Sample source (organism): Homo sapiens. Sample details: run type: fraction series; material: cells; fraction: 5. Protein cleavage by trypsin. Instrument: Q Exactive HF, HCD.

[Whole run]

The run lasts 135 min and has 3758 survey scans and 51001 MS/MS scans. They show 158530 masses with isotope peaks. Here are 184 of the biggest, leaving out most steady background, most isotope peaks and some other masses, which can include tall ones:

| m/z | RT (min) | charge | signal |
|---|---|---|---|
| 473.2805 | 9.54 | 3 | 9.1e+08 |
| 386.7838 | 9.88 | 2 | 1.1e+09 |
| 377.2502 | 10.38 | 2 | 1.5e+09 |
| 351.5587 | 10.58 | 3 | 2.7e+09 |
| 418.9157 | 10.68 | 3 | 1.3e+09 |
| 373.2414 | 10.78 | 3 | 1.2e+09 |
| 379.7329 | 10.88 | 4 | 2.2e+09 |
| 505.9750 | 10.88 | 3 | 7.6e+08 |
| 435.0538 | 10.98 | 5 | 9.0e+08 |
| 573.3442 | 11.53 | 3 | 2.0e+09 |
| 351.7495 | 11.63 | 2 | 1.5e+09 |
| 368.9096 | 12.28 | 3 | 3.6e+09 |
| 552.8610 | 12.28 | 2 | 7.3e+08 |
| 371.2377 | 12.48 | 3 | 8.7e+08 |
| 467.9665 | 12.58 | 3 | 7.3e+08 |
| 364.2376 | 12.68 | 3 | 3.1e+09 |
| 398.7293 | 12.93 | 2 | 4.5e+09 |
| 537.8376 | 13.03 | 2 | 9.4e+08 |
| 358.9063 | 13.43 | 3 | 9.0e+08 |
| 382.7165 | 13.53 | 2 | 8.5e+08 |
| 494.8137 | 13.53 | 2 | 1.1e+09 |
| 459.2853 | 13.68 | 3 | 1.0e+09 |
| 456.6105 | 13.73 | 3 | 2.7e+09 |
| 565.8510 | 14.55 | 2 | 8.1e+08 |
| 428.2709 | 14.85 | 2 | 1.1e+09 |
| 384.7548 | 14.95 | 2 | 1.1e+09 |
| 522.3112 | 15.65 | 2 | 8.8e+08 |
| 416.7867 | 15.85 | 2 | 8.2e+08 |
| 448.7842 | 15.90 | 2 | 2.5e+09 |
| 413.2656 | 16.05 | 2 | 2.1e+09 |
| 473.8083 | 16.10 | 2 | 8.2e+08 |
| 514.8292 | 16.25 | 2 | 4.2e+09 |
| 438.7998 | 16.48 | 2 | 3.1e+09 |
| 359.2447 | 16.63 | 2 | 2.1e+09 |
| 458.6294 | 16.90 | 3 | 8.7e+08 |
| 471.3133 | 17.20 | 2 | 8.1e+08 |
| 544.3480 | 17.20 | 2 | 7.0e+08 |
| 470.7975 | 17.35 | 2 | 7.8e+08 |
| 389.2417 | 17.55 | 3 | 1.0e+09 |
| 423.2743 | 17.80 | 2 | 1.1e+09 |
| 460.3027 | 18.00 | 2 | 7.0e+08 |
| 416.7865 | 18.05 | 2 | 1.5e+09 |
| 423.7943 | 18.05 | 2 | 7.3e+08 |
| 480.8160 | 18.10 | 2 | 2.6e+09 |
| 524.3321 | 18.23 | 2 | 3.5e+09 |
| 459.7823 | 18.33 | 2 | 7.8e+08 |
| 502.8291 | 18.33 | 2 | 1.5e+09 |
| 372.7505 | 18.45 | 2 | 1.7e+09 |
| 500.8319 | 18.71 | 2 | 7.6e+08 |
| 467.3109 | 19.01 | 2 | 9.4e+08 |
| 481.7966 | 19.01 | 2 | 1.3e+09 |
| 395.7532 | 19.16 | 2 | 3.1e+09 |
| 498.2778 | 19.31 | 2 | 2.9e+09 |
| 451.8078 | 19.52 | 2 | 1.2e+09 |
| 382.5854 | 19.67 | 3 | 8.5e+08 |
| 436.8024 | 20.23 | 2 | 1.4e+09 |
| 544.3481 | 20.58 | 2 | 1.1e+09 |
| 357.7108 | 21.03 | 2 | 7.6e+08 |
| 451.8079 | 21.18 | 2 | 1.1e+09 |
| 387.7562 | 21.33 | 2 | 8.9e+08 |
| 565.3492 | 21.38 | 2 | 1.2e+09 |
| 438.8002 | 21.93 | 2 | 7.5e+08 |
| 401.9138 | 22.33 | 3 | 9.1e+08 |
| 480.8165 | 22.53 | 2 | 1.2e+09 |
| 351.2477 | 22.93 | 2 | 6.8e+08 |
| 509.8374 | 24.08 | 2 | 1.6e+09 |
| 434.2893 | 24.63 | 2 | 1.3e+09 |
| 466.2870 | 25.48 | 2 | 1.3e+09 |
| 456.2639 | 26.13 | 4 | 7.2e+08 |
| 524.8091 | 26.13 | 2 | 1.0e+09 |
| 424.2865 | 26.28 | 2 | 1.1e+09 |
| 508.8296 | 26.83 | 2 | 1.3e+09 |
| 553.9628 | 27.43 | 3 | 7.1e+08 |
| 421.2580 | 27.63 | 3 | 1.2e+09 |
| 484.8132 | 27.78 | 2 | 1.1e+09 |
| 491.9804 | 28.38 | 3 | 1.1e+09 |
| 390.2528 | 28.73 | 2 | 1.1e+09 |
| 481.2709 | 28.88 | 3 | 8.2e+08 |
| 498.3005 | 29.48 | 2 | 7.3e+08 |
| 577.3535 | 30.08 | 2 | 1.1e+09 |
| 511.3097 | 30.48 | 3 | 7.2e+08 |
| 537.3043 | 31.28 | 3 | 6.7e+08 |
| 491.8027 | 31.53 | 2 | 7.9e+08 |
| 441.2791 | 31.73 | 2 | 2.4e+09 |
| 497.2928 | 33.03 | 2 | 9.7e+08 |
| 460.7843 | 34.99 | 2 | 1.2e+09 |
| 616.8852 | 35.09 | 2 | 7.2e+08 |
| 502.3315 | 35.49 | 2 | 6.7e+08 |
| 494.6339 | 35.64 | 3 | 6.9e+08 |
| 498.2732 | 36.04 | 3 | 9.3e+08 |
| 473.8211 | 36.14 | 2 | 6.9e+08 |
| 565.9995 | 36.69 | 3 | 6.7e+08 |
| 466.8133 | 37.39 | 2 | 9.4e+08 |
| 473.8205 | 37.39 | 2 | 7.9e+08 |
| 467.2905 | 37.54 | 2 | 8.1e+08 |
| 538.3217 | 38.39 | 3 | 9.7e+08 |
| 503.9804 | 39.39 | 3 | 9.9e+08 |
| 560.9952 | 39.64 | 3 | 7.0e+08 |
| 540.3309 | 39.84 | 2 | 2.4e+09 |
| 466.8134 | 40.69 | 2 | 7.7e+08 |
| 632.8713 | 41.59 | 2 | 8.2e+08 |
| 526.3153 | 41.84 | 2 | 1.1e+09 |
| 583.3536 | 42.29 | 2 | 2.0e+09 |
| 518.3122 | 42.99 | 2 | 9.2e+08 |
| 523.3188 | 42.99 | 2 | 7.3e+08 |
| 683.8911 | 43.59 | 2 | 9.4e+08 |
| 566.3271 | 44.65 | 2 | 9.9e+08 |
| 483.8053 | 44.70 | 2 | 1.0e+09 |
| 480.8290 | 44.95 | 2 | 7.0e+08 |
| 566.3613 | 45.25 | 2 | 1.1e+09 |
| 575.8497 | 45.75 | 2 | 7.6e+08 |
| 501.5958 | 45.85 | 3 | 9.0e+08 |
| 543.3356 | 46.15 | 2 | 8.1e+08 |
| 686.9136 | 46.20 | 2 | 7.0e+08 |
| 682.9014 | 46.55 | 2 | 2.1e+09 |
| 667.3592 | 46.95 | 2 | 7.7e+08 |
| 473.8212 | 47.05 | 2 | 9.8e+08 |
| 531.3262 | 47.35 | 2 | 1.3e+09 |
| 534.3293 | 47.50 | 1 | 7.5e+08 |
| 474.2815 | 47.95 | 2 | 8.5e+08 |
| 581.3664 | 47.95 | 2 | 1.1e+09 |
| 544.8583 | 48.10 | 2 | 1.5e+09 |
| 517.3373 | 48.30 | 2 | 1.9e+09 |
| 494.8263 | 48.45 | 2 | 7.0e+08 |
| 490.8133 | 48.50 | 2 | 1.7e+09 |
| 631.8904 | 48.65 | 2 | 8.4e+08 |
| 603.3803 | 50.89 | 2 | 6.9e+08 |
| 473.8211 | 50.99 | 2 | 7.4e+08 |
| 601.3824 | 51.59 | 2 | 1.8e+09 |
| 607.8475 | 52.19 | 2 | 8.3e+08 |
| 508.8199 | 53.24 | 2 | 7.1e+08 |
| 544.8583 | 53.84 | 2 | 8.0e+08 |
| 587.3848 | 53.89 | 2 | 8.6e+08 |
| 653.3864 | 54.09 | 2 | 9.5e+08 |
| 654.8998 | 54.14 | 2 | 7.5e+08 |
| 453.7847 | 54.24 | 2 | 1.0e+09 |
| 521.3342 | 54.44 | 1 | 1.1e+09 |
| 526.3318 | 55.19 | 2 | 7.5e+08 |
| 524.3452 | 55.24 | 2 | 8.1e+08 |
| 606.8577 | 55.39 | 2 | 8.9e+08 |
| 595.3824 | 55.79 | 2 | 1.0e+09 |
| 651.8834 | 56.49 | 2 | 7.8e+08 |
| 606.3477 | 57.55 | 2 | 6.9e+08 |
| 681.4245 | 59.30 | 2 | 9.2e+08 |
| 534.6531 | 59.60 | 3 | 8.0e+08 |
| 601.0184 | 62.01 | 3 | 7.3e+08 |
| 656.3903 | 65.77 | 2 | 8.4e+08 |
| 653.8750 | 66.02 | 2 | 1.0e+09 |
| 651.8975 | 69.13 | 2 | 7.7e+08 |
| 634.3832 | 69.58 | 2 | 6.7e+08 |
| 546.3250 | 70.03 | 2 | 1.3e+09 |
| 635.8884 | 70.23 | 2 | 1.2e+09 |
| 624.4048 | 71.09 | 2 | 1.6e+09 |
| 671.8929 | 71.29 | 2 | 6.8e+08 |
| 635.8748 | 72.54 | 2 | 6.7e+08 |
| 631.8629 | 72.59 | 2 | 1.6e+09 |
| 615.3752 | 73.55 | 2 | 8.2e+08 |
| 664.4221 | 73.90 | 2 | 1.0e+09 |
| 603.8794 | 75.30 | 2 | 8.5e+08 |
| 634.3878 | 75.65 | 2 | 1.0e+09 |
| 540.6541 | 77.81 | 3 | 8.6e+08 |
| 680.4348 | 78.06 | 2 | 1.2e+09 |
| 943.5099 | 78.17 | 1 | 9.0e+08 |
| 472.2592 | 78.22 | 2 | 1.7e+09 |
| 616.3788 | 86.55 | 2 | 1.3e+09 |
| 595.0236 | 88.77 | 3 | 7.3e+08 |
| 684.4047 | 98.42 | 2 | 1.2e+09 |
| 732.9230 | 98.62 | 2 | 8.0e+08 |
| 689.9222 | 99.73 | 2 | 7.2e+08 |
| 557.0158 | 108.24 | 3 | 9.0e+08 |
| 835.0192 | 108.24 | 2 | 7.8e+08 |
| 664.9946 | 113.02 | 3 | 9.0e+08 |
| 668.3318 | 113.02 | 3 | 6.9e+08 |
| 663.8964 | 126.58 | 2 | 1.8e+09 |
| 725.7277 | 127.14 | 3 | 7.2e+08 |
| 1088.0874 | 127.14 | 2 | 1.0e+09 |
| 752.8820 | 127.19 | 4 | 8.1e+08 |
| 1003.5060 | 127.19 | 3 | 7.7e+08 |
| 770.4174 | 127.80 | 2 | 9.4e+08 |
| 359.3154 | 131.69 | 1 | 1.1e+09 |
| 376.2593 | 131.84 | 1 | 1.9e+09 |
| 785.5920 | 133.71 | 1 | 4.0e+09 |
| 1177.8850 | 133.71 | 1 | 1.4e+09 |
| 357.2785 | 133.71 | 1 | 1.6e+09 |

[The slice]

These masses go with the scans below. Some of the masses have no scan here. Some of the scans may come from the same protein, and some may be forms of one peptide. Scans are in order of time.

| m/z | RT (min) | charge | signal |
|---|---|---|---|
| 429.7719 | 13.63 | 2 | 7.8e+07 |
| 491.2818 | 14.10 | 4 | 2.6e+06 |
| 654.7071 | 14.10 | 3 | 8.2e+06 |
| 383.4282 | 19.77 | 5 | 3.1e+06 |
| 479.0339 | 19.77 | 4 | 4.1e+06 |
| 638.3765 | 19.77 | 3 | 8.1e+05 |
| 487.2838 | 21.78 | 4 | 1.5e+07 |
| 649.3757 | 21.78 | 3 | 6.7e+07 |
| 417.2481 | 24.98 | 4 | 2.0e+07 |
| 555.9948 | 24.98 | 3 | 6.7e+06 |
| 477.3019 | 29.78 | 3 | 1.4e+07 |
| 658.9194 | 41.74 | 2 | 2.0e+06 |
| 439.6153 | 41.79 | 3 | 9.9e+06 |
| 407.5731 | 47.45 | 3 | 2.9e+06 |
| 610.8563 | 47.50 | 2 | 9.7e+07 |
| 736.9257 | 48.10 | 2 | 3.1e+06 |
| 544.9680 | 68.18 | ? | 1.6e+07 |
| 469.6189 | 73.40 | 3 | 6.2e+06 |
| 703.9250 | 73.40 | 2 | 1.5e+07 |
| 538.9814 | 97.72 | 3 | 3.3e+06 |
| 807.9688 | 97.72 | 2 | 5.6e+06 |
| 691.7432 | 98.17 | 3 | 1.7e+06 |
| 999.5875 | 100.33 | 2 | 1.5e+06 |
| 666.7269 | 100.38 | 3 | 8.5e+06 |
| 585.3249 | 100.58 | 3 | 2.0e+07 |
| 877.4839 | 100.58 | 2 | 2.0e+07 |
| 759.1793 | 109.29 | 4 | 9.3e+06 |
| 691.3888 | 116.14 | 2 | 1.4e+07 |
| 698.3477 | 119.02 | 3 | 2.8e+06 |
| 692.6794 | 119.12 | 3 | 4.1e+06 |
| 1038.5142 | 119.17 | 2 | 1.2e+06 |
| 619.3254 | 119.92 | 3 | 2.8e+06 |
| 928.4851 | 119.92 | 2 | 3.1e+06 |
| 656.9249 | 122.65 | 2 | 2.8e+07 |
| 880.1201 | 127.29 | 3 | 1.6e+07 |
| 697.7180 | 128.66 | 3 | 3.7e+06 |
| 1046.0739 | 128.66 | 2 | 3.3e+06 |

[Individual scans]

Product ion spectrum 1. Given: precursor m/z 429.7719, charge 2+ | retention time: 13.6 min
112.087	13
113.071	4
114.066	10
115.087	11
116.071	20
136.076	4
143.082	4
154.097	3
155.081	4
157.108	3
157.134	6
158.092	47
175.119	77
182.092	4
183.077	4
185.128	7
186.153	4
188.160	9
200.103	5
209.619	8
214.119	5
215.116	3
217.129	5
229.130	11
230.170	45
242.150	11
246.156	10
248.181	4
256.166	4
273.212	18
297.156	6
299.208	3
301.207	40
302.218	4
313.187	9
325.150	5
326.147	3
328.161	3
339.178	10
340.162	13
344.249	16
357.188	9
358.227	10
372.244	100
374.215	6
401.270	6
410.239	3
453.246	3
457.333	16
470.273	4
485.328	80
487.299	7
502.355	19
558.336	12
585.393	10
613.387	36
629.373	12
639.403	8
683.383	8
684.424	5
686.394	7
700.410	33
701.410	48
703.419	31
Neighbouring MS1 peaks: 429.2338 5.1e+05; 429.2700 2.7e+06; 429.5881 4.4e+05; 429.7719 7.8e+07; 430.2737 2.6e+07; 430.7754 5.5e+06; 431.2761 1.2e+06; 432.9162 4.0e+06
Matched peaks:
175.119 y1 +R
246.156 y2 +A
487.299 y5 +AAV
558.336 y6 +A
301.207 b1 +[TMT6plex]-A
372.244 b2 +A
613.387 b5 +AAV
684.424 b6 +A
157.108 y1-H2O
158.092 y1-NH3
229.130 y2-NH3
470.273 y5-NH3
273.212 a1
344.249 a2
585.393 a5
115.087 internal-AA-CO
143.082 internal-AA
214.119 internal-AAA
242.150 internal-AAV
313.187 internal-AAAV
112.087 R-NH3 immonium
230.170 cleaved tag
Leading candidate: [TMT6plex]-AAAAVAR (prob. 0.70)
Protein: NADH dehydrogenase [ubiquinone] iron-sulfur protein 3, mitochondrial (NDUFS3, O75489) (or a close relative), if the peptide is right

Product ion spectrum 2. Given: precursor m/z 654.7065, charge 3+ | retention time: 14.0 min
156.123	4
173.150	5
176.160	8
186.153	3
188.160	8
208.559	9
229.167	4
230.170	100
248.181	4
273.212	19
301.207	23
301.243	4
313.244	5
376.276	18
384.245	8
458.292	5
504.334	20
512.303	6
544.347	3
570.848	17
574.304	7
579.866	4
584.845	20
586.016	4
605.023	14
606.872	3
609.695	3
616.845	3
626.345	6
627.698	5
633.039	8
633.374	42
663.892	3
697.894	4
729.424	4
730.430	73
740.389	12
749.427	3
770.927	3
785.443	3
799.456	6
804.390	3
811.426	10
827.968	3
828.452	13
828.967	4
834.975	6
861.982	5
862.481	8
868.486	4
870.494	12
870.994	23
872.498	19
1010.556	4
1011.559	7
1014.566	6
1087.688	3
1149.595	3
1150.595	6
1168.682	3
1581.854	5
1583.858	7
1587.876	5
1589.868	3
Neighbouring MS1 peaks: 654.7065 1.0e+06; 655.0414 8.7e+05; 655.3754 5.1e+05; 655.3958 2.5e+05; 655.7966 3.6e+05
Matched peaks:
376.276 y1 +K[TMT6plex]
504.334 y2 +Q
633.374 y3 +E
730.430 y4 +P
1087.688 y5 +K[TMT6plex]
544.347 y5++
579.866 y6++ +A
301.207 b1 +[TMT6plex]-A
804.390 b5
616.845 b7++ +AK[TMT6plex]
749.427 y9-NH3++
384.245 b2-CH4SO
512.303 b3-CH4SO
626.345 b4-CH4SO
740.389 b5-CH4SO
811.426 b6-CH4SO
1168.682 b7-CH4SO
273.212 a1
230.170 cleaved tag
Leading candidate: [TMT6plex]-AM[Oxidation]QNNAK[TMT6plex]PEQK[TMT6plex] (prob. 0.99)
Protein: Proteasomal ubiquitin receptor ADRM1 (ADRM1, Q16186)

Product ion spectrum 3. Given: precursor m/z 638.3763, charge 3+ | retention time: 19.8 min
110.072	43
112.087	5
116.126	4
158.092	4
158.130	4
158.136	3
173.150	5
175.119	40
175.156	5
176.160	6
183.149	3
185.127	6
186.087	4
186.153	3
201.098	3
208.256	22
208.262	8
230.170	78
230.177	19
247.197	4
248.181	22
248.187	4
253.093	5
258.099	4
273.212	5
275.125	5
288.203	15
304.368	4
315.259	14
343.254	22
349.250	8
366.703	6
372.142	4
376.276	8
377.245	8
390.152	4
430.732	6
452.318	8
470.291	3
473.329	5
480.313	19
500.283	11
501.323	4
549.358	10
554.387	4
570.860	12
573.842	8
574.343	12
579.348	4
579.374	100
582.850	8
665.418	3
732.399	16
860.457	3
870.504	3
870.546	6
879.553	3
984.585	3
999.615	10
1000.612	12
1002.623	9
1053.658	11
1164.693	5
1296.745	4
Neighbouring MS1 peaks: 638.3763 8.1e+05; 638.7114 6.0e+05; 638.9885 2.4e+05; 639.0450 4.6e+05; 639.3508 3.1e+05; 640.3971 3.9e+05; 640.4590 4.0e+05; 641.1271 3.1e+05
Matched peaks:
175.119 y1 +R
500.283 y4 +PLD
1053.658 y7 +PVK[TMT6plex]
1296.745 y9 +DQ
343.254 b1 +[TMT6plex]-I
480.313 b2 +H
732.399 b4 +HD
366.703 b4++
860.457 b5 +Q
430.732 b5++
158.092 y1-NH3
470.291 y6-NH3++
1164.693 y8-NH3
582.850 y8-NH3++
315.259 a1
452.318 a2
390.152 internal-HHD
554.387 internal-PVK[TMT6plex]
879.553 internal-PVK[TMT6plex]PLD
110.072 H immonium
112.087 R-NH3 immonium
230.170 cleaved tag
Leading candidate: [TMT6plex]-IHHDQPVK[TMT6plex]PLDR (prob. 0.99)
Protein: UDP-glucuronosyltransferase 2A3 (UGT2A3, Q6UWM9) (or a close relative)

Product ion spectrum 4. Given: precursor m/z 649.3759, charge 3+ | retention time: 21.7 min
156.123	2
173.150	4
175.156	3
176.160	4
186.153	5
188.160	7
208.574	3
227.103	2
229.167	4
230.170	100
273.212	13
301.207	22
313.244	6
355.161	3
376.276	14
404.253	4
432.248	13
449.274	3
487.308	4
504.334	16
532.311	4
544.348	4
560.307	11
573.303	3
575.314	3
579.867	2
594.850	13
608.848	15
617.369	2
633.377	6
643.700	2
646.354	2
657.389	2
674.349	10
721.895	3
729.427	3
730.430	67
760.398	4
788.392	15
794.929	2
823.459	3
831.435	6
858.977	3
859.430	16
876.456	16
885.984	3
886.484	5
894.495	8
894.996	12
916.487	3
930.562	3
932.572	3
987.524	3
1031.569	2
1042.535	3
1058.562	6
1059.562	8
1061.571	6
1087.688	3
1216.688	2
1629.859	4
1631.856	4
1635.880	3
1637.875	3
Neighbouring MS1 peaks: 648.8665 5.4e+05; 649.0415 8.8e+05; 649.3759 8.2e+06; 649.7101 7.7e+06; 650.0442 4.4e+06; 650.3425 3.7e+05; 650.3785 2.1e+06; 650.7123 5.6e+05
Relative to scan 2, the neutral mass is about 15.99 Da lighter. Recurring here: scan 2's b1, y1, y2, y3, y4, y5, y5++ and y6++. Shifted by that mass, divided by the ion's charge: that scan's b5 to 788.392, b7++ to 608.848.
Matched peaks:
376.276 y1 +K[TMT6plex]
504.334 y2 +Q
633.377 y3 +E
730.430 y4 +P
1087.688 y5 +K[TMT6plex]
544.348 y5++
579.867 y6++ +A
823.459 y10++
301.207 b1 +[TMT6plex]-A
432.248 b2 +M
560.307 b3 +Q
674.349 b4 +N
788.392 b5 +N
859.430 b6 +A
1216.688 b7 +K[TMT6plex]
608.848 b7++
721.895 b9++ +PE
487.308 y2-NH3
273.212 a1
404.253 a2
532.311 a3
646.354 a4
760.398 a5
831.435 a6
643.700 p-NH3+++
227.103 internal-PE
355.161 internal-PEQ
657.389 internal-NNAK[TMT6plex]
230.170 cleaved tag
Leading candidate: [TMT6plex]-AMQNNAK[TMT6plex]PEQK[TMT6plex] (prob. 0.99)
Protein: Proteasomal ubiquitin receptor ADRM1 (ADRM1, Q16186)

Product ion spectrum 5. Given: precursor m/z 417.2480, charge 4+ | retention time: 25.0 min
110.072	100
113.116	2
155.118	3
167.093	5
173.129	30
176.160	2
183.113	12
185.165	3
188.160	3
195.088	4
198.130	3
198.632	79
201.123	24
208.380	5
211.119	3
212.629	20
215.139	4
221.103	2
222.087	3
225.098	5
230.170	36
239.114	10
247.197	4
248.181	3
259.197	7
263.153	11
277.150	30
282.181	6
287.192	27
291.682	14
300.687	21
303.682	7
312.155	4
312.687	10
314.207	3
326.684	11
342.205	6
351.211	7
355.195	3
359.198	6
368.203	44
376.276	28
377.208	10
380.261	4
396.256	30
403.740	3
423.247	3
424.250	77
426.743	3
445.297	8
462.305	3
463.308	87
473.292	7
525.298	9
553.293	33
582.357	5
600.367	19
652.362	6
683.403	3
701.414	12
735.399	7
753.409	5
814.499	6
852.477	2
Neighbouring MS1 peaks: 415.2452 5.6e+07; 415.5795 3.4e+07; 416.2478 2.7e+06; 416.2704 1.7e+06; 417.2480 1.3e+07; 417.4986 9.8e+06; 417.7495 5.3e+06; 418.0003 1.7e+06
Matched peaks:
376.276 y1 +K[TMT6plex]
463.308 y2 +S
600.367 y3 +H
300.687 y3++
701.414 y4 +T
351.211 y4++
814.499 y5 +L
287.192 b1 +[TMT6plex]-G
424.250 b2 +H
212.629 b2++
553.293 b3 +E
277.150 b3++
652.362 b4 +V
326.684 b4++
753.409 b5 +T
377.208 b5++
852.477 b6 +V
426.743 b6++
445.297 y2-H2O
582.357 y3-H2O
291.682 y3-H2O++
683.403 y4-H2O
342.205 y4-H2O++
735.399 b5-H2O
368.203 b5-H2O++
259.197 a1
396.256 a2
525.298 a3
173.129 internal-VT-CO
183.113 internal-VT-H2O
201.123 internal-VT
211.119 internal-TH-CO
215.139 internal-LT
221.103 internal-TH-H2O
225.098 internal-HS
239.114 internal-TH
314.207 internal-TVL
110.072 H immonium
230.170 cleaved tag
Leading candidate: [TMT6plex]-GHEVTVLTHSK[TMT6plex] (prob. 0.99)
Protein: UDP-glucuronosyltransferase 2A3 (UGT2A3, Q6UWM9)

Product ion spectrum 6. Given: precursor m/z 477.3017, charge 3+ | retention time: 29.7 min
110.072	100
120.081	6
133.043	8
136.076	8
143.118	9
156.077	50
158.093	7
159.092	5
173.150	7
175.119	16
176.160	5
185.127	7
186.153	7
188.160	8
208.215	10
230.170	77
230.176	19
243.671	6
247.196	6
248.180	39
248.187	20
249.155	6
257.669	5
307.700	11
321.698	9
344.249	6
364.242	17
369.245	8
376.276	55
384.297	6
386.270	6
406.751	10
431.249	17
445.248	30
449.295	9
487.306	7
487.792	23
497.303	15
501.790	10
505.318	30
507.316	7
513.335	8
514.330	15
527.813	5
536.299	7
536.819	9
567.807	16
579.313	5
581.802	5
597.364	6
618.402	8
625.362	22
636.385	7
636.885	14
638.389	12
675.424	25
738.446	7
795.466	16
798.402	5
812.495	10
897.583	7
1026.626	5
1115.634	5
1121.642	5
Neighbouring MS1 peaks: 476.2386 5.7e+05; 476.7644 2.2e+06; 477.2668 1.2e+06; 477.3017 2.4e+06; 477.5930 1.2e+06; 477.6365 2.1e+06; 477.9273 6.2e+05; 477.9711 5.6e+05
Matched peaks:
376.276 y1 +K[TMT6plex]
505.318 y2 +E
618.402 y3 +I
675.424 y4 +G
386.270 b1 +[TMT6plex]-R
514.330 b2 +Q
257.669 b2++
321.698 b3++ +Q
812.495 b5 +LG
406.751 b5++
527.813 b7++ +IE
487.306 y2-H2O
497.303 b2-NH3
249.155 b2-NH3++
625.362 b3-NH3
738.446 b4-NH3
795.466 b5-NH3
230.170 cleaved tag
Leading candidate: [TMT6plex]-RQQLGIEK[TMT6plex] (prob. 0.99)
Protein: Large ribosomal subunit protein mL44 (MRPL44, Q9H9J2)

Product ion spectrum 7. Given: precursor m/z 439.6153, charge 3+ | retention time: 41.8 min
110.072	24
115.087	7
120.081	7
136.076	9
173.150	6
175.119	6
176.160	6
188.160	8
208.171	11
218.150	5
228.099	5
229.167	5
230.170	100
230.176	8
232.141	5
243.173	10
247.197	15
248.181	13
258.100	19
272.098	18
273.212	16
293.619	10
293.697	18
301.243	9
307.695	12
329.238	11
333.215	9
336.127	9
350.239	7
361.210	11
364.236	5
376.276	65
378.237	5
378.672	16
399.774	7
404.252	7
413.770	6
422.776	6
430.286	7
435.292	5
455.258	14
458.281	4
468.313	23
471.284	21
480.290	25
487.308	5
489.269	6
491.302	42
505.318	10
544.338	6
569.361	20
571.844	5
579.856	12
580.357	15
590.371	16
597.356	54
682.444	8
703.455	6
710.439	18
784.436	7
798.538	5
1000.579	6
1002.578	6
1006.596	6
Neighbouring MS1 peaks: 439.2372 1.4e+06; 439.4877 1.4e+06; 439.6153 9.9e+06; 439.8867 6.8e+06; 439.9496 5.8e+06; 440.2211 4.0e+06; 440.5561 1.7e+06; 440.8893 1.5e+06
Matched peaks:
376.276 y1 +K[TMT6plex]
491.302 y2 +D
590.371 y3 +V
703.455 y4 +L
329.238 b1 +[TMT6plex]-V
243.173 b2++ +R
307.695 b3++ +E
364.236 b4++ +L
413.770 b5++ +V
471.284 b6++ +D
468.313 b2-NH3
597.356 b3-NH3
710.439 b4-NH3
301.243 a1
230.170 cleaved tag
Leading candidate: [TMT6plex]-VRELVDK[TMT6plex] (prob. 0.99)
Protein: Clathrin interactor 1 (CLINT1, Q14677)

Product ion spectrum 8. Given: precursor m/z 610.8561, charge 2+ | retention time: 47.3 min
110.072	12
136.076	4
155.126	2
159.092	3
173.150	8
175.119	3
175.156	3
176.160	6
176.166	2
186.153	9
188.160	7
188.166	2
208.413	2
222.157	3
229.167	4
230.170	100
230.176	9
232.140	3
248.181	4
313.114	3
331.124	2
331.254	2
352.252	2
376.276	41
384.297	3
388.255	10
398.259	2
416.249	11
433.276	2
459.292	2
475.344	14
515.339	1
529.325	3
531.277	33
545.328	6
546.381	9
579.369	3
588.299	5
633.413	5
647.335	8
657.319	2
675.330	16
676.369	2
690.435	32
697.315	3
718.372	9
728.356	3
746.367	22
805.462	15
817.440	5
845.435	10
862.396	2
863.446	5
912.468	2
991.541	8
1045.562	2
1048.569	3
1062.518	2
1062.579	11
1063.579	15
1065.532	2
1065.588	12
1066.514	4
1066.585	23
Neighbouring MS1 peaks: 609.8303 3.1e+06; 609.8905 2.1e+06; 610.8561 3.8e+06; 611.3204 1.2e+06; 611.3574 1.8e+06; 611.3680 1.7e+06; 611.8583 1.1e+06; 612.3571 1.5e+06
Matched peaks:
376.276 y1 +K[TMT6plex]
475.344 y2 +V
546.381 y3 +A
633.413 y4 +S
690.435 y5 +G
805.462 y6 +D
416.249 b1 +[TMT6plex]-W
531.277 b2 +D
588.299 b3 +G
675.330 b4 +S
746.367 b5 +A
845.435 b6 +V
657.319 b4-H2O
728.356 b5-H2O
388.255 a1
647.335 a4
718.372 a5
817.440 a6
331.124 internal-DGSA
159.092 W immonium
230.170 cleaved tag
Leading candidate: [TMT6plex]-WDGSAVK[TMT6plex] (prob. 0.99)
Protein: Signal peptidase complex subunit 2 (SPCS2, Q15005)

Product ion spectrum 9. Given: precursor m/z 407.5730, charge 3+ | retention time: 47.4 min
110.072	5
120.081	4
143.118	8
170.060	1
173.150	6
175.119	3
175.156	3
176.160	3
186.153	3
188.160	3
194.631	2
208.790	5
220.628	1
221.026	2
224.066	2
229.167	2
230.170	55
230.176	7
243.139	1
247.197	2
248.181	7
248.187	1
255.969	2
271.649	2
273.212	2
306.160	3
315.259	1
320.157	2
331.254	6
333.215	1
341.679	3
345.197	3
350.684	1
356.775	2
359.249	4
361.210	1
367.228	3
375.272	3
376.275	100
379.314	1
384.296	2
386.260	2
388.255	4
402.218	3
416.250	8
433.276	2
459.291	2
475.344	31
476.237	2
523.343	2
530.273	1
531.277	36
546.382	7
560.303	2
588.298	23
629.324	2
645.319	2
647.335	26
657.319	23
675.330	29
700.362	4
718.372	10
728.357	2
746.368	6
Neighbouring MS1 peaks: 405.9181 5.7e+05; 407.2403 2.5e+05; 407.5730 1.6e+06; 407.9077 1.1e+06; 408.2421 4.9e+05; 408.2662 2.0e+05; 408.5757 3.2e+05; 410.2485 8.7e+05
The same neutral mass as scan 8, at another charge and at about the same time. Shared peaks include that scan's b1, b2, b3, b4, b5, y1, y2 and y3.
Matched peaks:
376.275 y1 +K[TMT6plex]
475.344 y2 +V
546.382 y3 +A
416.250 b1 +[TMT6plex]-W
531.277 b2 +D
588.298 b3 +G
675.330 b4 +S
746.368 b5 +A
359.249 y1-NH3
657.319 b4-H2O
728.357 b5-H2O
388.255 a1
560.303 a3
647.335 a4
718.372 a5
230.170 cleaved tag
Leading candidate: [TMT6plex]-WDGSAVK[TMT6plex] (prob. 0.99)
Protein: Signal peptidase complex subunit 2 (SPCS2, Q15005)

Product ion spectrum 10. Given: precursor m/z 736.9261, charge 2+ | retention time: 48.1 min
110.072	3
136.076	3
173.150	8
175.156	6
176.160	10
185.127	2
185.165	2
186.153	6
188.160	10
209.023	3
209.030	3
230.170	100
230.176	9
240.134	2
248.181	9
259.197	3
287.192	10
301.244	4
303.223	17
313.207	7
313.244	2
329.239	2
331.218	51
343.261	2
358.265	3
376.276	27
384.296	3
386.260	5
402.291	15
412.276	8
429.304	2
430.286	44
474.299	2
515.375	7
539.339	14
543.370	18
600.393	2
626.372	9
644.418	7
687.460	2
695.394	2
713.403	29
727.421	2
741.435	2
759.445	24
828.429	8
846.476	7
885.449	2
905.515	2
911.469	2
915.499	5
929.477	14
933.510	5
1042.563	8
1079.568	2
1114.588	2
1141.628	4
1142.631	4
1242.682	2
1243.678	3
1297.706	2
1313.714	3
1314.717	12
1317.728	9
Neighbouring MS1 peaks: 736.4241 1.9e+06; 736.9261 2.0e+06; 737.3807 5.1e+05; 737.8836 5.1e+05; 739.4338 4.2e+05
Matched peaks:
376.276 y1 +K[TMT6plex]
539.339 y2 +Y
626.372 y3 +S
713.403 y4 +S
828.429 y5 +D
929.477 y6 +T
1042.563 y7 +I
1141.628 y8 +V
331.218 b1 +[TMT6plex]-T
430.286 b2 +V
543.370 b3 +I
644.418 b4 +T
759.445 b5 +D
846.476 b6 +S
933.510 b7 +S
358.265 y1-H2O
695.394 y4-H2O
911.469 y6-H2O
412.276 b2-H2O
741.435 b5-H2O
915.499 b7-H2O
303.223 a1
402.291 a2
515.375 a3
905.515 a7
727.421 p-H2O++
136.076 Y immonium
230.170 cleaved tag
1142.631 y8 isotope
Leading candidate: [TMT6plex]-TVITDSSYK[TMT6plex] selected as M+1 (prob. 0.99)
Protein: UDP-glucuronosyltransferase 2A3 (UGT2A3, Q6UWM9)

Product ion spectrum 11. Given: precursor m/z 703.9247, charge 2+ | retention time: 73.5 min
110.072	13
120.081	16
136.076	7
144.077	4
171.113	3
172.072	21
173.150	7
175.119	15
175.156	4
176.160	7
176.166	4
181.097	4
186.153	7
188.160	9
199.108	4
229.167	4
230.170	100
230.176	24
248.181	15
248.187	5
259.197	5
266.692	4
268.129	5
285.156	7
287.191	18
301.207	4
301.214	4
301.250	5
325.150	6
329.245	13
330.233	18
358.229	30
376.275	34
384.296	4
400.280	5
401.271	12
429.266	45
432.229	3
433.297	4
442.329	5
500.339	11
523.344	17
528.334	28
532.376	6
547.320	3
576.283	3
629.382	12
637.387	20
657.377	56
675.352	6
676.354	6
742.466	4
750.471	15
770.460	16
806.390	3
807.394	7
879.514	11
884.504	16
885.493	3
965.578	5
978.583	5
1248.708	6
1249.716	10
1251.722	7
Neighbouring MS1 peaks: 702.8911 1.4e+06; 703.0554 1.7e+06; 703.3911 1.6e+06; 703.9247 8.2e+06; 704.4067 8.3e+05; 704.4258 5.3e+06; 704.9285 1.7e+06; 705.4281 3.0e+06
Matched peaks:
376.275 y1 +K[TMT6plex]
523.344 y2 +F
637.387 y3 +N
750.471 y4 +I
879.514 y5 +E
978.583 y6 +V
287.191 b1 +[TMT6plex]-G
358.229 b2 +A
429.266 b3 +A
528.334 b4 +V
657.377 b5 +E
770.460 b6 +I
884.504 b7 +N
259.197 a1
330.233 a2
401.271 a3
500.339 a4
629.382 a5
742.466 a6
171.113 internal-AV
120.081 F immonium
230.170 cleaved tag
Leading candidate: [TMT6plex]-GAAVEINFK[TMT6plex] (prob. 0.99)
Protein: UDP-glucuronosyltransferase 2A3 (UGT2A3, Q6UWM9)

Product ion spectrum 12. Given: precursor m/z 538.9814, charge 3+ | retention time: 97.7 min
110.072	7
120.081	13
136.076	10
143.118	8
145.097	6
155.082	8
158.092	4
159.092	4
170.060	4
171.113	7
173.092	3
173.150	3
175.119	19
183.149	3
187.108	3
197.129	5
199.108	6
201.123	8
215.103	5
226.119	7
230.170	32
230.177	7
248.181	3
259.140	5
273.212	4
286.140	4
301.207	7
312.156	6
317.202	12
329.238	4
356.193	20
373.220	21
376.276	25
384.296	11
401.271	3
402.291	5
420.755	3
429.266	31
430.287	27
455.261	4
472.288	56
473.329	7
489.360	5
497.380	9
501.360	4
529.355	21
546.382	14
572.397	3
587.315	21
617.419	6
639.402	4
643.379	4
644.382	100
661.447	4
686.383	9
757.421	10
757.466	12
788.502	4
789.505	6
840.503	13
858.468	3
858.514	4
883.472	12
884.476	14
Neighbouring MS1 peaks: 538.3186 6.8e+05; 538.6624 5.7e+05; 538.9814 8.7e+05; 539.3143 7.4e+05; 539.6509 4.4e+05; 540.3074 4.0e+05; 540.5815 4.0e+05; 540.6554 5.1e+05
Matched peaks:
175.119 y1 +R
373.220 y3 +PT
472.288 y4 +V
587.315 y5 +D
686.383 y6 +V
757.421 y7 +A
858.468 y8 +T
317.202 b1 +[TMT6plex]-S
430.287 b2 +L
529.355 b3 +V
644.382 b4 +D
757.466 b5 +L
858.514 b6 +T
158.092 y1-NH3
259.140 y2-NH3
356.193 y3-NH3
455.261 y4-NH3
840.503 b6-H2O
402.291 a2
501.360 a3
143.118 internal-AV-CO
145.097 internal-TA-CO
155.082 internal-TA-H2O
171.113 internal-AV
173.092 internal-TA
187.108 internal-VD-CO
197.129 internal-VP
199.108 internal-PT
215.103 internal-VD
286.140 internal-AVD
312.156 internal-DVP
230.170 cleaved tag
Leading candidate: [TMT6plex]-SLVDLTAVDVPTR (prob. 0.99)
Protein: NADH dehydrogenase [ubiquinone] iron-sulfur protein 3, mitochondrial (NDUFS3, O75489)

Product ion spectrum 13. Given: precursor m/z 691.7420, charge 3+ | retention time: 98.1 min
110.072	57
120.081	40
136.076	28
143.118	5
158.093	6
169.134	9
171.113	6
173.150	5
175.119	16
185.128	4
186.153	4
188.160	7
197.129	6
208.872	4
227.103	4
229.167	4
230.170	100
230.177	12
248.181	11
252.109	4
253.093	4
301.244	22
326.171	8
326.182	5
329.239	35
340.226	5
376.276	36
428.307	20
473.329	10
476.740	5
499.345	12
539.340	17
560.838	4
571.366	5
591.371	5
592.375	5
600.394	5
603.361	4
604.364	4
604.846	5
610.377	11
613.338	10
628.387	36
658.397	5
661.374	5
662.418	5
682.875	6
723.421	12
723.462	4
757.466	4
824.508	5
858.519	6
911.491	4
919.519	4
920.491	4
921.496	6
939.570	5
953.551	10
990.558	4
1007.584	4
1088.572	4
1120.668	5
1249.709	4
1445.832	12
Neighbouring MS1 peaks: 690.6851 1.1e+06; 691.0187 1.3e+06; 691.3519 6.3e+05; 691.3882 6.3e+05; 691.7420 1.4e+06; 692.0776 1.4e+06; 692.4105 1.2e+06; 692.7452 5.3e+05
Matched peaks:
376.276 y1 +K[TMT6plex]
340.226 y3++ +FR
1007.584 y6 +AQE
1120.668 y7 +L
560.838 y7++
1249.709 y8 +E
1445.832 y10 +PV
723.421 y10++
329.239 b1 +[TMT6plex]-V
428.307 b2 +V
499.345 b3 +A
628.387 b4 +E
824.508 b6 +PV
953.551 b7 +E
662.418 y3-NH3
919.519 y5-NH3
990.558 y6-NH3
610.377 b4-H2O
301.244 a1
600.394 a4
326.171 internal-EPV
120.081 F immonium
230.170 cleaved tag
Leading candidate: [TMT6plex]-VVAEPVELAQEFRK[TMT6plex] (prob. 0.99)
Protein: NADH dehydrogenase [ubiquinone] iron-sulfur protein 3, mitochondrial (NDUFS3, O75489)

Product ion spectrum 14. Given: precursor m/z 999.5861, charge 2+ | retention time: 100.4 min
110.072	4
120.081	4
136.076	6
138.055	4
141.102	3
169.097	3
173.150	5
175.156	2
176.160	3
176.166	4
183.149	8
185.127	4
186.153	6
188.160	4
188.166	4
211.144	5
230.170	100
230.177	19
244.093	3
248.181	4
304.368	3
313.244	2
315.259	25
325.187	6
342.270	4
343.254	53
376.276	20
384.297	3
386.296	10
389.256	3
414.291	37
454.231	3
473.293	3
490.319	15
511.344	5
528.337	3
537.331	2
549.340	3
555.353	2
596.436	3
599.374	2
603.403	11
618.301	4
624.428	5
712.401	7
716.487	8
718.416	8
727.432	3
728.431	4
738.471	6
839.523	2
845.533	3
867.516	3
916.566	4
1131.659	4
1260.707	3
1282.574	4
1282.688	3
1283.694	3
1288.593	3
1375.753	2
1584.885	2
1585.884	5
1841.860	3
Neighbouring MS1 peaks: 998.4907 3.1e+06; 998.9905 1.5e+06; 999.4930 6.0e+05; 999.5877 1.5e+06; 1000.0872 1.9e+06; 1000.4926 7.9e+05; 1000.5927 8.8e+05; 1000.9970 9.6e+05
Matched peaks:
376.276 y1 +K[TMT6plex]
490.319 y2 +N
603.403 y3 +L
716.487 y4 +L
845.533 y5 +E
916.566 y6 +A
1131.659 y9 +GGT
1260.707 y10 +E
1584.885 y13 +PLN
343.254 b1 +[TMT6plex]-L
414.291 b2 +A
511.344 b3 +P
624.428 b4 +L
738.471 b5 +N
867.516 b6 +E
1282.688 b11
473.293 y2-NH3
315.259 a1
386.296 a2
596.436 a4
839.523 a6
141.102 internal-AP-CO
169.097 internal-AP
183.149 internal-PL-CO
211.144 internal-PL
244.093 internal-NE
325.187 internal-PLN
454.231 internal-PLNE
230.170 cleaved tag
1283.694 b11 isotope
Leading candidate: [TMT6plex]-LAPLNEGGTAELLNK[TMT6plex] (prob. 0.99)
Protein: Leucine zipper transcription factor-like protein 1 (LZTFL1, Q9NQ48)

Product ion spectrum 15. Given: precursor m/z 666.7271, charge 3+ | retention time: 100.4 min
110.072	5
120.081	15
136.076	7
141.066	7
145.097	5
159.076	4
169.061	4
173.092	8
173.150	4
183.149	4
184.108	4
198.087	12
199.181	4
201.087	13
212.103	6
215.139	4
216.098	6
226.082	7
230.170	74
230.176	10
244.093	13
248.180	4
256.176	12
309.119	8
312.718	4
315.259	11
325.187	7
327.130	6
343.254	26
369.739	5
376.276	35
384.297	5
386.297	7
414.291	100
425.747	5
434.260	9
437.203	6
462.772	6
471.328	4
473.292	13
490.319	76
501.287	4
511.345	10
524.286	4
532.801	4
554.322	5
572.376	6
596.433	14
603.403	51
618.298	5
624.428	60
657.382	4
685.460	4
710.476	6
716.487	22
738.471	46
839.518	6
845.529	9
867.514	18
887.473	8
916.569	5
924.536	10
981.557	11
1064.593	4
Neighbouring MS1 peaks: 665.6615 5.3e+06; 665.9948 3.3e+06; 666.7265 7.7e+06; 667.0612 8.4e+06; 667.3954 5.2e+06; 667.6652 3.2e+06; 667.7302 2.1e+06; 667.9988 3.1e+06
The same neutral mass as scan 14, in a different charge state and at about the same time. The peaks in common include that scan's b5, b6, y1, y2, y3, y4, y5 and y6.
Matched peaks:
376.276 y1 +K[TMT6plex]
490.319 y2 +N
603.403 y3 +L
716.487 y4 +L
845.529 y5 +E
916.569 y6 +A
343.254 b1 +[TMT6plex]-L
414.291 b2 +A
511.345 b3 +P
624.428 b4 +L
738.471 b5 +N
867.514 b6 +E
924.536 b7 +G
981.557 b8 +G
473.292 y2-NH3
1064.593 b9-H2O
315.259 a1
386.297 a2
596.433 a4
710.476 a5
839.518 a6
141.066 internal-GT-H2O
145.097 internal-TA-CO
159.076 internal-GT
173.092 internal-TA
198.087 internal-GGT-H2O
201.087 internal-AE
216.098 internal-GGT
226.082 internal-NE-H2O
244.093 internal-NE
325.187 internal-PLN
230.170 cleaved tag
Leading candidate: [TMT6plex]-LAPLNEGGTAELLNK[TMT6plex] (prob. 0.99)
Protein: Leucine zipper transcription factor-like protein 1 (LZTFL1, Q9NQ48)

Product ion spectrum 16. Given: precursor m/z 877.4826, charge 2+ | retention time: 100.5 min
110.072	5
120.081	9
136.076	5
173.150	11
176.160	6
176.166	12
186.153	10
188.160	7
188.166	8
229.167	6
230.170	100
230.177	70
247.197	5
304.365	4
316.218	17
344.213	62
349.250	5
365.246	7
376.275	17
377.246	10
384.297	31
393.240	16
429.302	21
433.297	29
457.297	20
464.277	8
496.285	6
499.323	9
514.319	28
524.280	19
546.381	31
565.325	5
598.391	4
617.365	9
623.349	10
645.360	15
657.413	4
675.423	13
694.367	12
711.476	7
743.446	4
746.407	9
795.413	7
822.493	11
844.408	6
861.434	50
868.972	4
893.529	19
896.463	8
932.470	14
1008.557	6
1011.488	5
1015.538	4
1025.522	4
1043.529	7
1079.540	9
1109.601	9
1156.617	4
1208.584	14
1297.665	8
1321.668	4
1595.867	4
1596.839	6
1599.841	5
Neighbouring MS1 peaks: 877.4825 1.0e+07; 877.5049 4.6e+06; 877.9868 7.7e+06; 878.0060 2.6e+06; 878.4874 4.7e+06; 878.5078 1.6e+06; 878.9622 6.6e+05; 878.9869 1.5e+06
Matched peaks:
376.275 y1 +K[TMT6plex]
433.297 y2 +G
546.381 y3 +L
675.423 y4 +E
822.493 y5 +F
893.529 y6 +A
1008.557 y7 +D
1109.601 y8 +T
1297.665 y10 +GM
344.213 b1 +[TMT6plex]-N
457.297 b2 +L
514.319 b3 +G
645.360 b4 +M
746.407 b5 +T
861.434 b6 +D
932.470 b7 +A
1079.540 b8 +F
1208.584 b9 +E
1321.668 b10 +L
657.413 y4-H2O
844.408 b6-NH3
316.218 a1
429.302 a2
617.365 a4
868.972 p-NH3++
120.081 F immonium
230.170 cleaved tag
Leading candidate: [TMT6plex]-NLGMTDAFELGK[TMT6plex] (prob. 0.99)
Protein: Serpin B6 (SERPINB6, P35237)

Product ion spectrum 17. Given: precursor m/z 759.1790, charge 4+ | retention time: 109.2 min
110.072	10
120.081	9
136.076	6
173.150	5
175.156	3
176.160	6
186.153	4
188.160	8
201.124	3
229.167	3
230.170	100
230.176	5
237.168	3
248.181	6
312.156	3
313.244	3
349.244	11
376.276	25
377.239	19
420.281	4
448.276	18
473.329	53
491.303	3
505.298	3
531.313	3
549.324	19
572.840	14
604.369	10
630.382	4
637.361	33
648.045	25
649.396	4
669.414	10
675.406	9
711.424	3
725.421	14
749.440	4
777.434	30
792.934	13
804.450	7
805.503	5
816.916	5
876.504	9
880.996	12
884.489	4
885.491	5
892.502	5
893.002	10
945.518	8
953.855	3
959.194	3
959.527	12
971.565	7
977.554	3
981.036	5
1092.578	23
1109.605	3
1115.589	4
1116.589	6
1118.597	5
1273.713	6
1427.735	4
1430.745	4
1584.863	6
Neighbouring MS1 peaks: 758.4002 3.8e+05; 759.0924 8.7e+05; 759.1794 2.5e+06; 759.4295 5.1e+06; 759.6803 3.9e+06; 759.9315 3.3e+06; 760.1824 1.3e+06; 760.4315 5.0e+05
Matched peaks:
376.276 y1 +K[TMT6plex]
473.329 y2 +P
237.168 y2++
604.369 y3 +M
675.406 y4 +A
804.450 y5 +E
572.840 y8++ +ALR
1273.713 y9 +E
637.361 y9++
1584.863 y12 +PVD
792.934 y12++
971.565 y13++ +K[TMT6plex]
648.045 y13+++
377.239 b1 +[TMT6plex]-F
448.276 b2 +A
549.324 b3 +T
777.434 b5 +VE
876.504 b6 +V
977.554 b7 +T
1092.578 b8 +D
725.421 b9++ +K[TMT6plex]
880.996 b12++ +PVD
945.518 b13++ +E
981.036 b14++ +A
531.313 b3-H2O
630.382 b4-H2O
349.244 a1
420.281 a2
749.440 a5
201.124 internal-TV
312.156 internal-PVD
669.414 internal-DK[TMT6plex]PV
120.081 F immonium
230.170 cleaved tag
Leading candidate: [TMT6plex]-FATVEVTDK[TMT6plex]PVDEALREAMPK[TMT6plex] (prob. 0.99)
Protein: Heme-binding protein 1 (HEBP1, Q9NRV9)

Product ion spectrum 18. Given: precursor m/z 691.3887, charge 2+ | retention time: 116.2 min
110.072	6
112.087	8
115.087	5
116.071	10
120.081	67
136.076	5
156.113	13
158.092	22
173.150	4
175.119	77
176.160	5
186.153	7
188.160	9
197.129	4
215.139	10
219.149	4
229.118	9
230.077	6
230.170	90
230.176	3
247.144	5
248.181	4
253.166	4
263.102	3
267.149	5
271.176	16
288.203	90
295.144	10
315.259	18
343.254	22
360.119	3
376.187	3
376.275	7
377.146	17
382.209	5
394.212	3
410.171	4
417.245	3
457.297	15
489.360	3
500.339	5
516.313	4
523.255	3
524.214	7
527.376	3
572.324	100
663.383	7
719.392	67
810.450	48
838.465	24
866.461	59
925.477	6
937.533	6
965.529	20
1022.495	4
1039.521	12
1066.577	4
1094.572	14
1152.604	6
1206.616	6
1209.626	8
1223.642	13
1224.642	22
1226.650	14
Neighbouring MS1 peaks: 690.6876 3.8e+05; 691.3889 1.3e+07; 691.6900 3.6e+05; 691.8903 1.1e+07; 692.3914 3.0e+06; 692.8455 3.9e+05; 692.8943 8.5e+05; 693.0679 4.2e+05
Matched peaks:
175.119 y1 +R
288.203 y2 +I
417.245 y3 +E
516.313 y4 +V
663.383 y5 +F
810.450 y6 +F
925.477 y7 +D
1039.521 y8 +N
343.254 b1 +[TMT6plex]-L
457.297 b2 +N
572.324 b3 +D
719.392 b4 +F
866.461 b5 +F
965.529 b6 +V
1094.572 b7 +E
158.092 y1-NH3
271.176 y2-NH3
1022.495 y8-NH3
315.259 a1
838.465 a5
937.533 a6
1066.577 a7
219.149 internal-FV-CO
229.118 internal-VE
230.077 internal-ND
247.144 internal-FV
263.102 internal-DF
267.149 internal-FF-CO
295.144 internal-FF
376.187 internal-FVE
377.146 internal-NDF
394.212 internal-FFV
410.171 internal-DFF
523.255 internal-FFVE
524.214 internal-NDFF
112.087 R-NH3 immonium
120.081 F immonium
230.170 cleaved tag
Leading candidate: [TMT6plex]-LNDFFVEIR (prob. 0.99)
Protein: UDP-glucuronosyltransferase 2A3 (UGT2A3, Q6UWM9)

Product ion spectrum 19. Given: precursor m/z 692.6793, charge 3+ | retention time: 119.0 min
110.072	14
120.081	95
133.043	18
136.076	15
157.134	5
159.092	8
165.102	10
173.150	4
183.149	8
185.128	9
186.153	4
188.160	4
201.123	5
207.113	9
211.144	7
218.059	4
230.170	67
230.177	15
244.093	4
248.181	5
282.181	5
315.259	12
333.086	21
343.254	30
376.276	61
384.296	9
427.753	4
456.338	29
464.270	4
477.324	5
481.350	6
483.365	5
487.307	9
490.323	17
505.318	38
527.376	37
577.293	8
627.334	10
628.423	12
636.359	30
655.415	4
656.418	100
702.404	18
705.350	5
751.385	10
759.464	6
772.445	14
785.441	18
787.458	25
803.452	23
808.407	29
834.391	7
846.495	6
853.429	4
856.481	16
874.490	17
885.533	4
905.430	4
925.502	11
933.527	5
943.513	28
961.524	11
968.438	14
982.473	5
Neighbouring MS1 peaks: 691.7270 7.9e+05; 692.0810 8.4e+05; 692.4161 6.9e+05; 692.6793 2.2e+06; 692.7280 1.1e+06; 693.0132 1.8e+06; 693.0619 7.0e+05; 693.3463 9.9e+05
Matched peaks:
376.276 y1 +K[TMT6plex]
505.318 y2 +E
636.359 y3 +M
751.385 y4 +D
808.407 y5 +G
968.438 y6 +C[Carbamidomethyl]
343.254 b1 +[TMT6plex]-L
456.338 b2 +L
527.376 b3 +A
656.418 b4 +E
787.458 b5 +M
874.490 b6 +S
961.524 b7 +S
487.307 y2-H2O
856.481 b6-H2O
943.513 b7-H2O
315.259 a1
628.423 a4
759.464 a5
846.495 a6
933.527 a7
157.134 internal-LA-CO
185.128 internal-LA
218.059 internal-C[Carbamidomethyl]G
333.086 internal-C[Carbamidomethyl]GD
120.081 F immonium
133.043 C(cam) immonium
230.170 cleaved tag
Leading candidate: [TMT6plex]-LLAEMSSFC[Carbamidomethyl]GDMEK[TMT6plex] (prob. 0.99)
Protein: Apoptosis inhibitor 5 (API5, Q9BZZ5)

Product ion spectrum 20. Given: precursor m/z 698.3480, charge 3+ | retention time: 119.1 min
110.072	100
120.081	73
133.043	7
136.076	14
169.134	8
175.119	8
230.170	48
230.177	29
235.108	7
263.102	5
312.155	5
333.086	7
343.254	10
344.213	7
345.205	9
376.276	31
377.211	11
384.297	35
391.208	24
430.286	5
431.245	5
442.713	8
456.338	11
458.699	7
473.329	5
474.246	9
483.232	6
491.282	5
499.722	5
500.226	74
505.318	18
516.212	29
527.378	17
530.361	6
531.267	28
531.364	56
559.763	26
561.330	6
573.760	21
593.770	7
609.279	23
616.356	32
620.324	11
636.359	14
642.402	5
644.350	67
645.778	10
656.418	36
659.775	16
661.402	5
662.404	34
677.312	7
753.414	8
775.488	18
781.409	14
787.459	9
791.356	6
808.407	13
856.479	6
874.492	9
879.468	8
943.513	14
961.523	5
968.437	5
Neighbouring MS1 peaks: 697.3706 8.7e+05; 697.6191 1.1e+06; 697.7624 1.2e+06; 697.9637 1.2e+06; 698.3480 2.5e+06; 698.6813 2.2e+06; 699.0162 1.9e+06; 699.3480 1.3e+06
Matched peaks:
376.276 y1 +K[TMT6plex]
505.318 y2 +E
343.254 b1 +[TMT6plex]-L
456.338 b2 +L
527.378 b3 +A
656.418 b4 +E
787.459 b5 +M
874.492 b6 +S
961.523 b7 +S
856.479 b6-H2O
943.513 b7-H2O
333.086 internal-C[Carbamidomethyl]GD
120.081 F immonium
133.043 C(cam) immonium
230.170 cleaved tag
Leading candidate: [TMT6plex]-LLAEMSSFC[Carbamidomethyl]GDM[Oxidation]EK[TMT6plex] selected as M+1 (prob. 0.90) or [TMT6plex]-LLAEM[Oxidation]SSFC[Carbamidomethyl]GDMEK[TMT6plex] selected as M+1 (prob. 0.10)
Protein: Apoptosis inhibitor 5 (API5, Q9BZZ5)

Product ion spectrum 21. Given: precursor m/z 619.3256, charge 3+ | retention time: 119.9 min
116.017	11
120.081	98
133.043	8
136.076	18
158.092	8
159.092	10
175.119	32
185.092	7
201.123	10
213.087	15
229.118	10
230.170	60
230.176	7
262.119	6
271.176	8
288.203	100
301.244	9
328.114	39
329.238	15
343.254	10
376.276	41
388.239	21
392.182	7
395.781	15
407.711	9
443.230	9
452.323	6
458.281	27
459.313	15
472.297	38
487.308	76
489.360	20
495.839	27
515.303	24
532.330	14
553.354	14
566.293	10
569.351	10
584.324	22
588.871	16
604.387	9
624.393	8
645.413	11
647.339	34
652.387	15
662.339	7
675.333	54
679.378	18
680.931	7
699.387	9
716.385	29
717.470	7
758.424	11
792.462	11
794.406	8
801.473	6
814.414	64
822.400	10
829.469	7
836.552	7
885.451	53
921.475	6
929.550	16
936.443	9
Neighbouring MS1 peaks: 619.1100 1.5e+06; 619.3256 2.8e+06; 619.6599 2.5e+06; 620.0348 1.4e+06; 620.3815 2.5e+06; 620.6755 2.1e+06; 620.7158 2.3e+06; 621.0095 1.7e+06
Matched peaks:
175.119 y1 +R
288.203 y2 +I
566.293 y4 +YD
679.378 y5 +L
792.462 y6 +L
329.238 b1 +[TMT6plex]-V
458.281 b2 +E
515.303 b3 +G
675.333 b4 +C[Carbamidomethyl]
822.400 b5 +F
936.443 b6 +N
158.092 y1-NH3
271.176 y2-NH3
301.244 a1
487.308 a3
647.339 a4
794.406 a5
201.123 internal-DI-CO
229.118 internal-DI
262.119 internal-FN
392.182 internal-LYD
120.081 F immonium
133.043 C(cam) immonium
136.076 Y immonium
230.170 cleaved tag
Leading candidate: [TMT6plex]-VEGC[Carbamidomethyl]FNQLLYDIR (prob. 0.99)
Protein: Tetraspanin-1 (TSPAN1, O60635)

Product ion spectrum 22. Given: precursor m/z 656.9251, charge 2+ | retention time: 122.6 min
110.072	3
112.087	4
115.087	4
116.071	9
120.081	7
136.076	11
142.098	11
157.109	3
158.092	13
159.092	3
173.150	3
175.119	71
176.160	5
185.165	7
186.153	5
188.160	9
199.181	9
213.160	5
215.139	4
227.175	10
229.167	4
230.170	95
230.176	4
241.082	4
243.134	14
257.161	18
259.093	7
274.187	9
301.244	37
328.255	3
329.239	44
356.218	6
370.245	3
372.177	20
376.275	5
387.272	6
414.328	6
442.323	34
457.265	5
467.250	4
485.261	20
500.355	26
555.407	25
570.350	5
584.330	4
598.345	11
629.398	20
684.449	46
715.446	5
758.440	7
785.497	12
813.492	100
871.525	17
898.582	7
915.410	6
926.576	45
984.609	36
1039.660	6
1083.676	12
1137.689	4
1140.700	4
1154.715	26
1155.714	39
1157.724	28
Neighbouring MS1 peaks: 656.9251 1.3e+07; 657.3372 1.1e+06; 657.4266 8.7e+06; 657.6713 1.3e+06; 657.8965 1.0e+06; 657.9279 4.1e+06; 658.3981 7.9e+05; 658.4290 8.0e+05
Matched peaks:
175.119 y1 +R
274.187 y2 +V
387.272 y3 +I
500.355 y4 +L
629.398 y5 +E
758.440 y6 +E
871.525 y7 +L
984.609 y8 +I
329.239 b1 +[TMT6plex]-V
442.323 b2 +I
555.407 b3 +L
684.449 b4 +E
813.492 b5 +E
926.576 b6 +L
1039.660 b7 +I
157.109 y1-H2O
158.092 y1-NH3
257.161 y2-NH3
370.245 y3-NH3
301.244 a1
414.328 a2
785.497 a5
898.582 a6
185.165 internal-IV-CO
199.181 internal-IL-CO
213.160 internal-IV
215.139 internal-LE-CO
227.175 internal-IL
241.082 internal-EE-H2O
243.134 internal-LE
259.093 internal-EE
356.218 internal-ILE
372.177 internal-LEE
485.261 internal-ILEE
112.087 R-NH3 immonium
230.170 cleaved tag
Leading candidate: [TMT6plex]-VILEELIVR (prob. 0.99)
Protein: UDP-glucuronosyltransferase 2A3 (UGT2A3, Q6UWM9)

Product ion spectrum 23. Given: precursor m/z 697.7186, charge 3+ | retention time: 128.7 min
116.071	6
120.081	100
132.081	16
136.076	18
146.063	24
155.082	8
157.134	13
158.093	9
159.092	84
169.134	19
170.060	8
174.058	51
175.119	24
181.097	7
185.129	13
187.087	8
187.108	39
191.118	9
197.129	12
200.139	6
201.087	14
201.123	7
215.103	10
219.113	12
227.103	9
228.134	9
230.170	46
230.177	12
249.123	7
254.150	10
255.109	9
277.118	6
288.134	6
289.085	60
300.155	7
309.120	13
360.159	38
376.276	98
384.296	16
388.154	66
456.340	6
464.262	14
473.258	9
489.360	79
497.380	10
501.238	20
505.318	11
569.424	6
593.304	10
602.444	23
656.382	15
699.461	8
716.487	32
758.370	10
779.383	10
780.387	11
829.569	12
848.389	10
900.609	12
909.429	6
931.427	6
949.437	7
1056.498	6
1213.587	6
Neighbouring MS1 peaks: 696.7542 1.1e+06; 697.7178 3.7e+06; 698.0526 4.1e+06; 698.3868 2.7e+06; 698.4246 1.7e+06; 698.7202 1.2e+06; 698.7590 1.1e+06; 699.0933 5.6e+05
Matched peaks:
376.276 y1 +K[TMT6plex]
489.360 y2 +L
602.444 y3 +L
716.487 y4 +N
829.569 y5 +L
900.609 y6 +A
174.058 b1 +[Acetyl]-M
289.085 b2 +D
388.154 b3 +V
501.238 b4 +L
699.461 y4-NH3
146.063 a1
360.159 a3
157.134 internal-LA-CO
185.129 internal-LA
187.108 internal-DV-CO
191.118 internal-FA-CO
200.139 internal-LN-CO
201.087 internal-AE
215.103 internal-DV
219.113 internal-FA
228.134 internal-LN
249.123 internal-TF
120.081 F immonium
230.170 cleaved tag
Leading candidate: [Acetyl]-MDVLAEANGTFALNLLK[TMT6plex] (prob. 0.99)
Protein: Serpin B6 (SERPINB6, P35237)

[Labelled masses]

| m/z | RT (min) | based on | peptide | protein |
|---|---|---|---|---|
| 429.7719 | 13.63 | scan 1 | [TMT6plex]-AAAAVAR (uncertain) | NDUFS3 (or a close relative), if the peptide is right |
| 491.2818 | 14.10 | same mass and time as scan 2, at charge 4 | [TMT6plex]-AM[Oxidation]QNNAK[TMT6plex]PEQK[TMT6plex] | ADRM1 |
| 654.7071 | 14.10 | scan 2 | [TMT6plex]-AM[Oxidation]QNNAK[TMT6plex]PEQK[TMT6plex] | ADRM1 |
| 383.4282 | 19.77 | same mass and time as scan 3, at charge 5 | [TMT6plex]-IHHDQPVK[TMT6plex]PLDR | UGT2A3 (or a close relative) |
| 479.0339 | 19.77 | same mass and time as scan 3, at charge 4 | [TMT6plex]-IHHDQPVK[TMT6plex]PLDR | UGT2A3 (or a close relative) |
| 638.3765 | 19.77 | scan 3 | [TMT6plex]-IHHDQPVK[TMT6plex]PLDR | UGT2A3 (or a close relative) |
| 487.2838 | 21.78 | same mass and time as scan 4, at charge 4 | [TMT6plex]-AMQNNAK[TMT6plex]PEQK[TMT6plex] | ADRM1 |
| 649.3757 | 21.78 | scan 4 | [TMT6plex]-AMQNNAK[TMT6plex]PEQK[TMT6plex] | ADRM1 |
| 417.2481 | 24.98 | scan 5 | [TMT6plex]-GHEVTVLTHSK[TMT6plex] | UGT2A3 |
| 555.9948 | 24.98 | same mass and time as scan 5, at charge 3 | [TMT6plex]-GHEVTVLTHSK[TMT6plex] | UGT2A3 |
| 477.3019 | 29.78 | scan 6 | [TMT6plex]-RQQLGIEK[TMT6plex] | MRPL44 |
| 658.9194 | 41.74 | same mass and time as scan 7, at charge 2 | [TMT6plex]-VRELVDK[TMT6plex] | CLINT1 |
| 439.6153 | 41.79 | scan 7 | [TMT6plex]-VRELVDK[TMT6plex] | CLINT1 |
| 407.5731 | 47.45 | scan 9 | [TMT6plex]-WDGSAVK[TMT6plex] | SPCS2 |
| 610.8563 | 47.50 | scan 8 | [TMT6plex]-WDGSAVK[TMT6plex] | SPCS2 |
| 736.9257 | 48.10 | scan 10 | [TMT6plex]-TVITDSSYK[TMT6plex] selected as M+1 | UGT2A3 |
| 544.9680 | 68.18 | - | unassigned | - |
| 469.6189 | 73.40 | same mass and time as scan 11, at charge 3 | [TMT6plex]-GAAVEINFK[TMT6plex] | UGT2A3 |
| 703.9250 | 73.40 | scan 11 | [TMT6plex]-GAAVEINFK[TMT6plex] | UGT2A3 |
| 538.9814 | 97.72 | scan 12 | [TMT6plex]-SLVDLTAVDVPTR | NDUFS3 |
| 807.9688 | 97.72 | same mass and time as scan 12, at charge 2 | [TMT6plex]-SLVDLTAVDVPTR | NDUFS3 |
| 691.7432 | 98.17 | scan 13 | [TMT6plex]-VVAEPVELAQEFRK[TMT6plex] | NDUFS3 |
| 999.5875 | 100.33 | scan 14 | [TMT6plex]-LAPLNEGGTAELLNK[TMT6plex] | LZTFL1 |
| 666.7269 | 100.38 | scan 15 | [TMT6plex]-LAPLNEGGTAELLNK[TMT6plex] | LZTFL1 |
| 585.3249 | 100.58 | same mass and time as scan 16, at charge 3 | [TMT6plex]-NLGMTDAFELGK[TMT6plex] | SERPINB6 |
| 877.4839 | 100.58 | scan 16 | [TMT6plex]-NLGMTDAFELGK[TMT6plex] | SERPINB6 |
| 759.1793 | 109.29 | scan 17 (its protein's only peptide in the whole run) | [TMT6plex]-FATVEVTDK[TMT6plex]PVDEALREAMPK[TMT6plex] | HEBP1 (rests on one peptide) |
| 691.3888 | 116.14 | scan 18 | [TMT6plex]-LNDFFVEIR | UGT2A3 |
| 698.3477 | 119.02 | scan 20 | [TMT6plex]-LLAEMSSFC[Carbamidomethyl]GDM[Oxidation]EK[TMT6plex] selected as M+1 (site uncertain) | API5 |
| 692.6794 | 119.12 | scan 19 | [TMT6plex]-LLAEMSSFC[Carbamidomethyl]GDMEK[TMT6plex] | API5 |
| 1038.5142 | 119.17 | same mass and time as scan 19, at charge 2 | [TMT6plex]-LLAEMSSFC[Carbamidomethyl]GDMEK[TMT6plex] | API5 |
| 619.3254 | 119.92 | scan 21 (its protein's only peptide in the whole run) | [TMT6plex]-VEGC[Carbamidomethyl]FNQLLYDIR | TSPAN1 (rests on one peptide) |
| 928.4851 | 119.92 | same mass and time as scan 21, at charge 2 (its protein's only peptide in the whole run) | [TMT6plex]-VEGC[Carbamidomethyl]FNQLLYDIR | TSPAN1 (rests on one peptide) |
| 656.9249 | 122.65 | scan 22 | [TMT6plex]-VILEELIVR | UGT2A3 |
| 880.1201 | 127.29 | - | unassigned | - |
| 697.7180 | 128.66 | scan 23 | [Acetyl]-MDVLAEANGTFALNLLK[TMT6plex] | SERPINB6 |
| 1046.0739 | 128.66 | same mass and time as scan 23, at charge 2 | [Acetyl]-MDVLAEANGTFALNLLK[TMT6plex] | SERPINB6 |

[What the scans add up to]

- Scans 3, 5, 10, 11, 18 and 22: 6 peptides of UDP-glucuronosyltransferase 2A3 (UGT2A3, Q6UWM9). These scans cover residues 41-60, 110-118, 408-416, 429-437 and 446-457 of its 527 residues. 1 of the peptides could also come from a close relative.
- Scans 12 and 13: 2 peptides of NADH dehydrogenase [ubiquinone] iron-sulfur protein 3, mitochondrial (NDUFS3, O75489). These scans cover residues 110-122 and 219-232 of its 264 residues. Scan 1 may belong here too.
- Scans 16 and 23: 2 peptides of Serpin B6 (SERPINB6, P35237). These scans cover residues 1-17 and 288-299 of its 376 residues.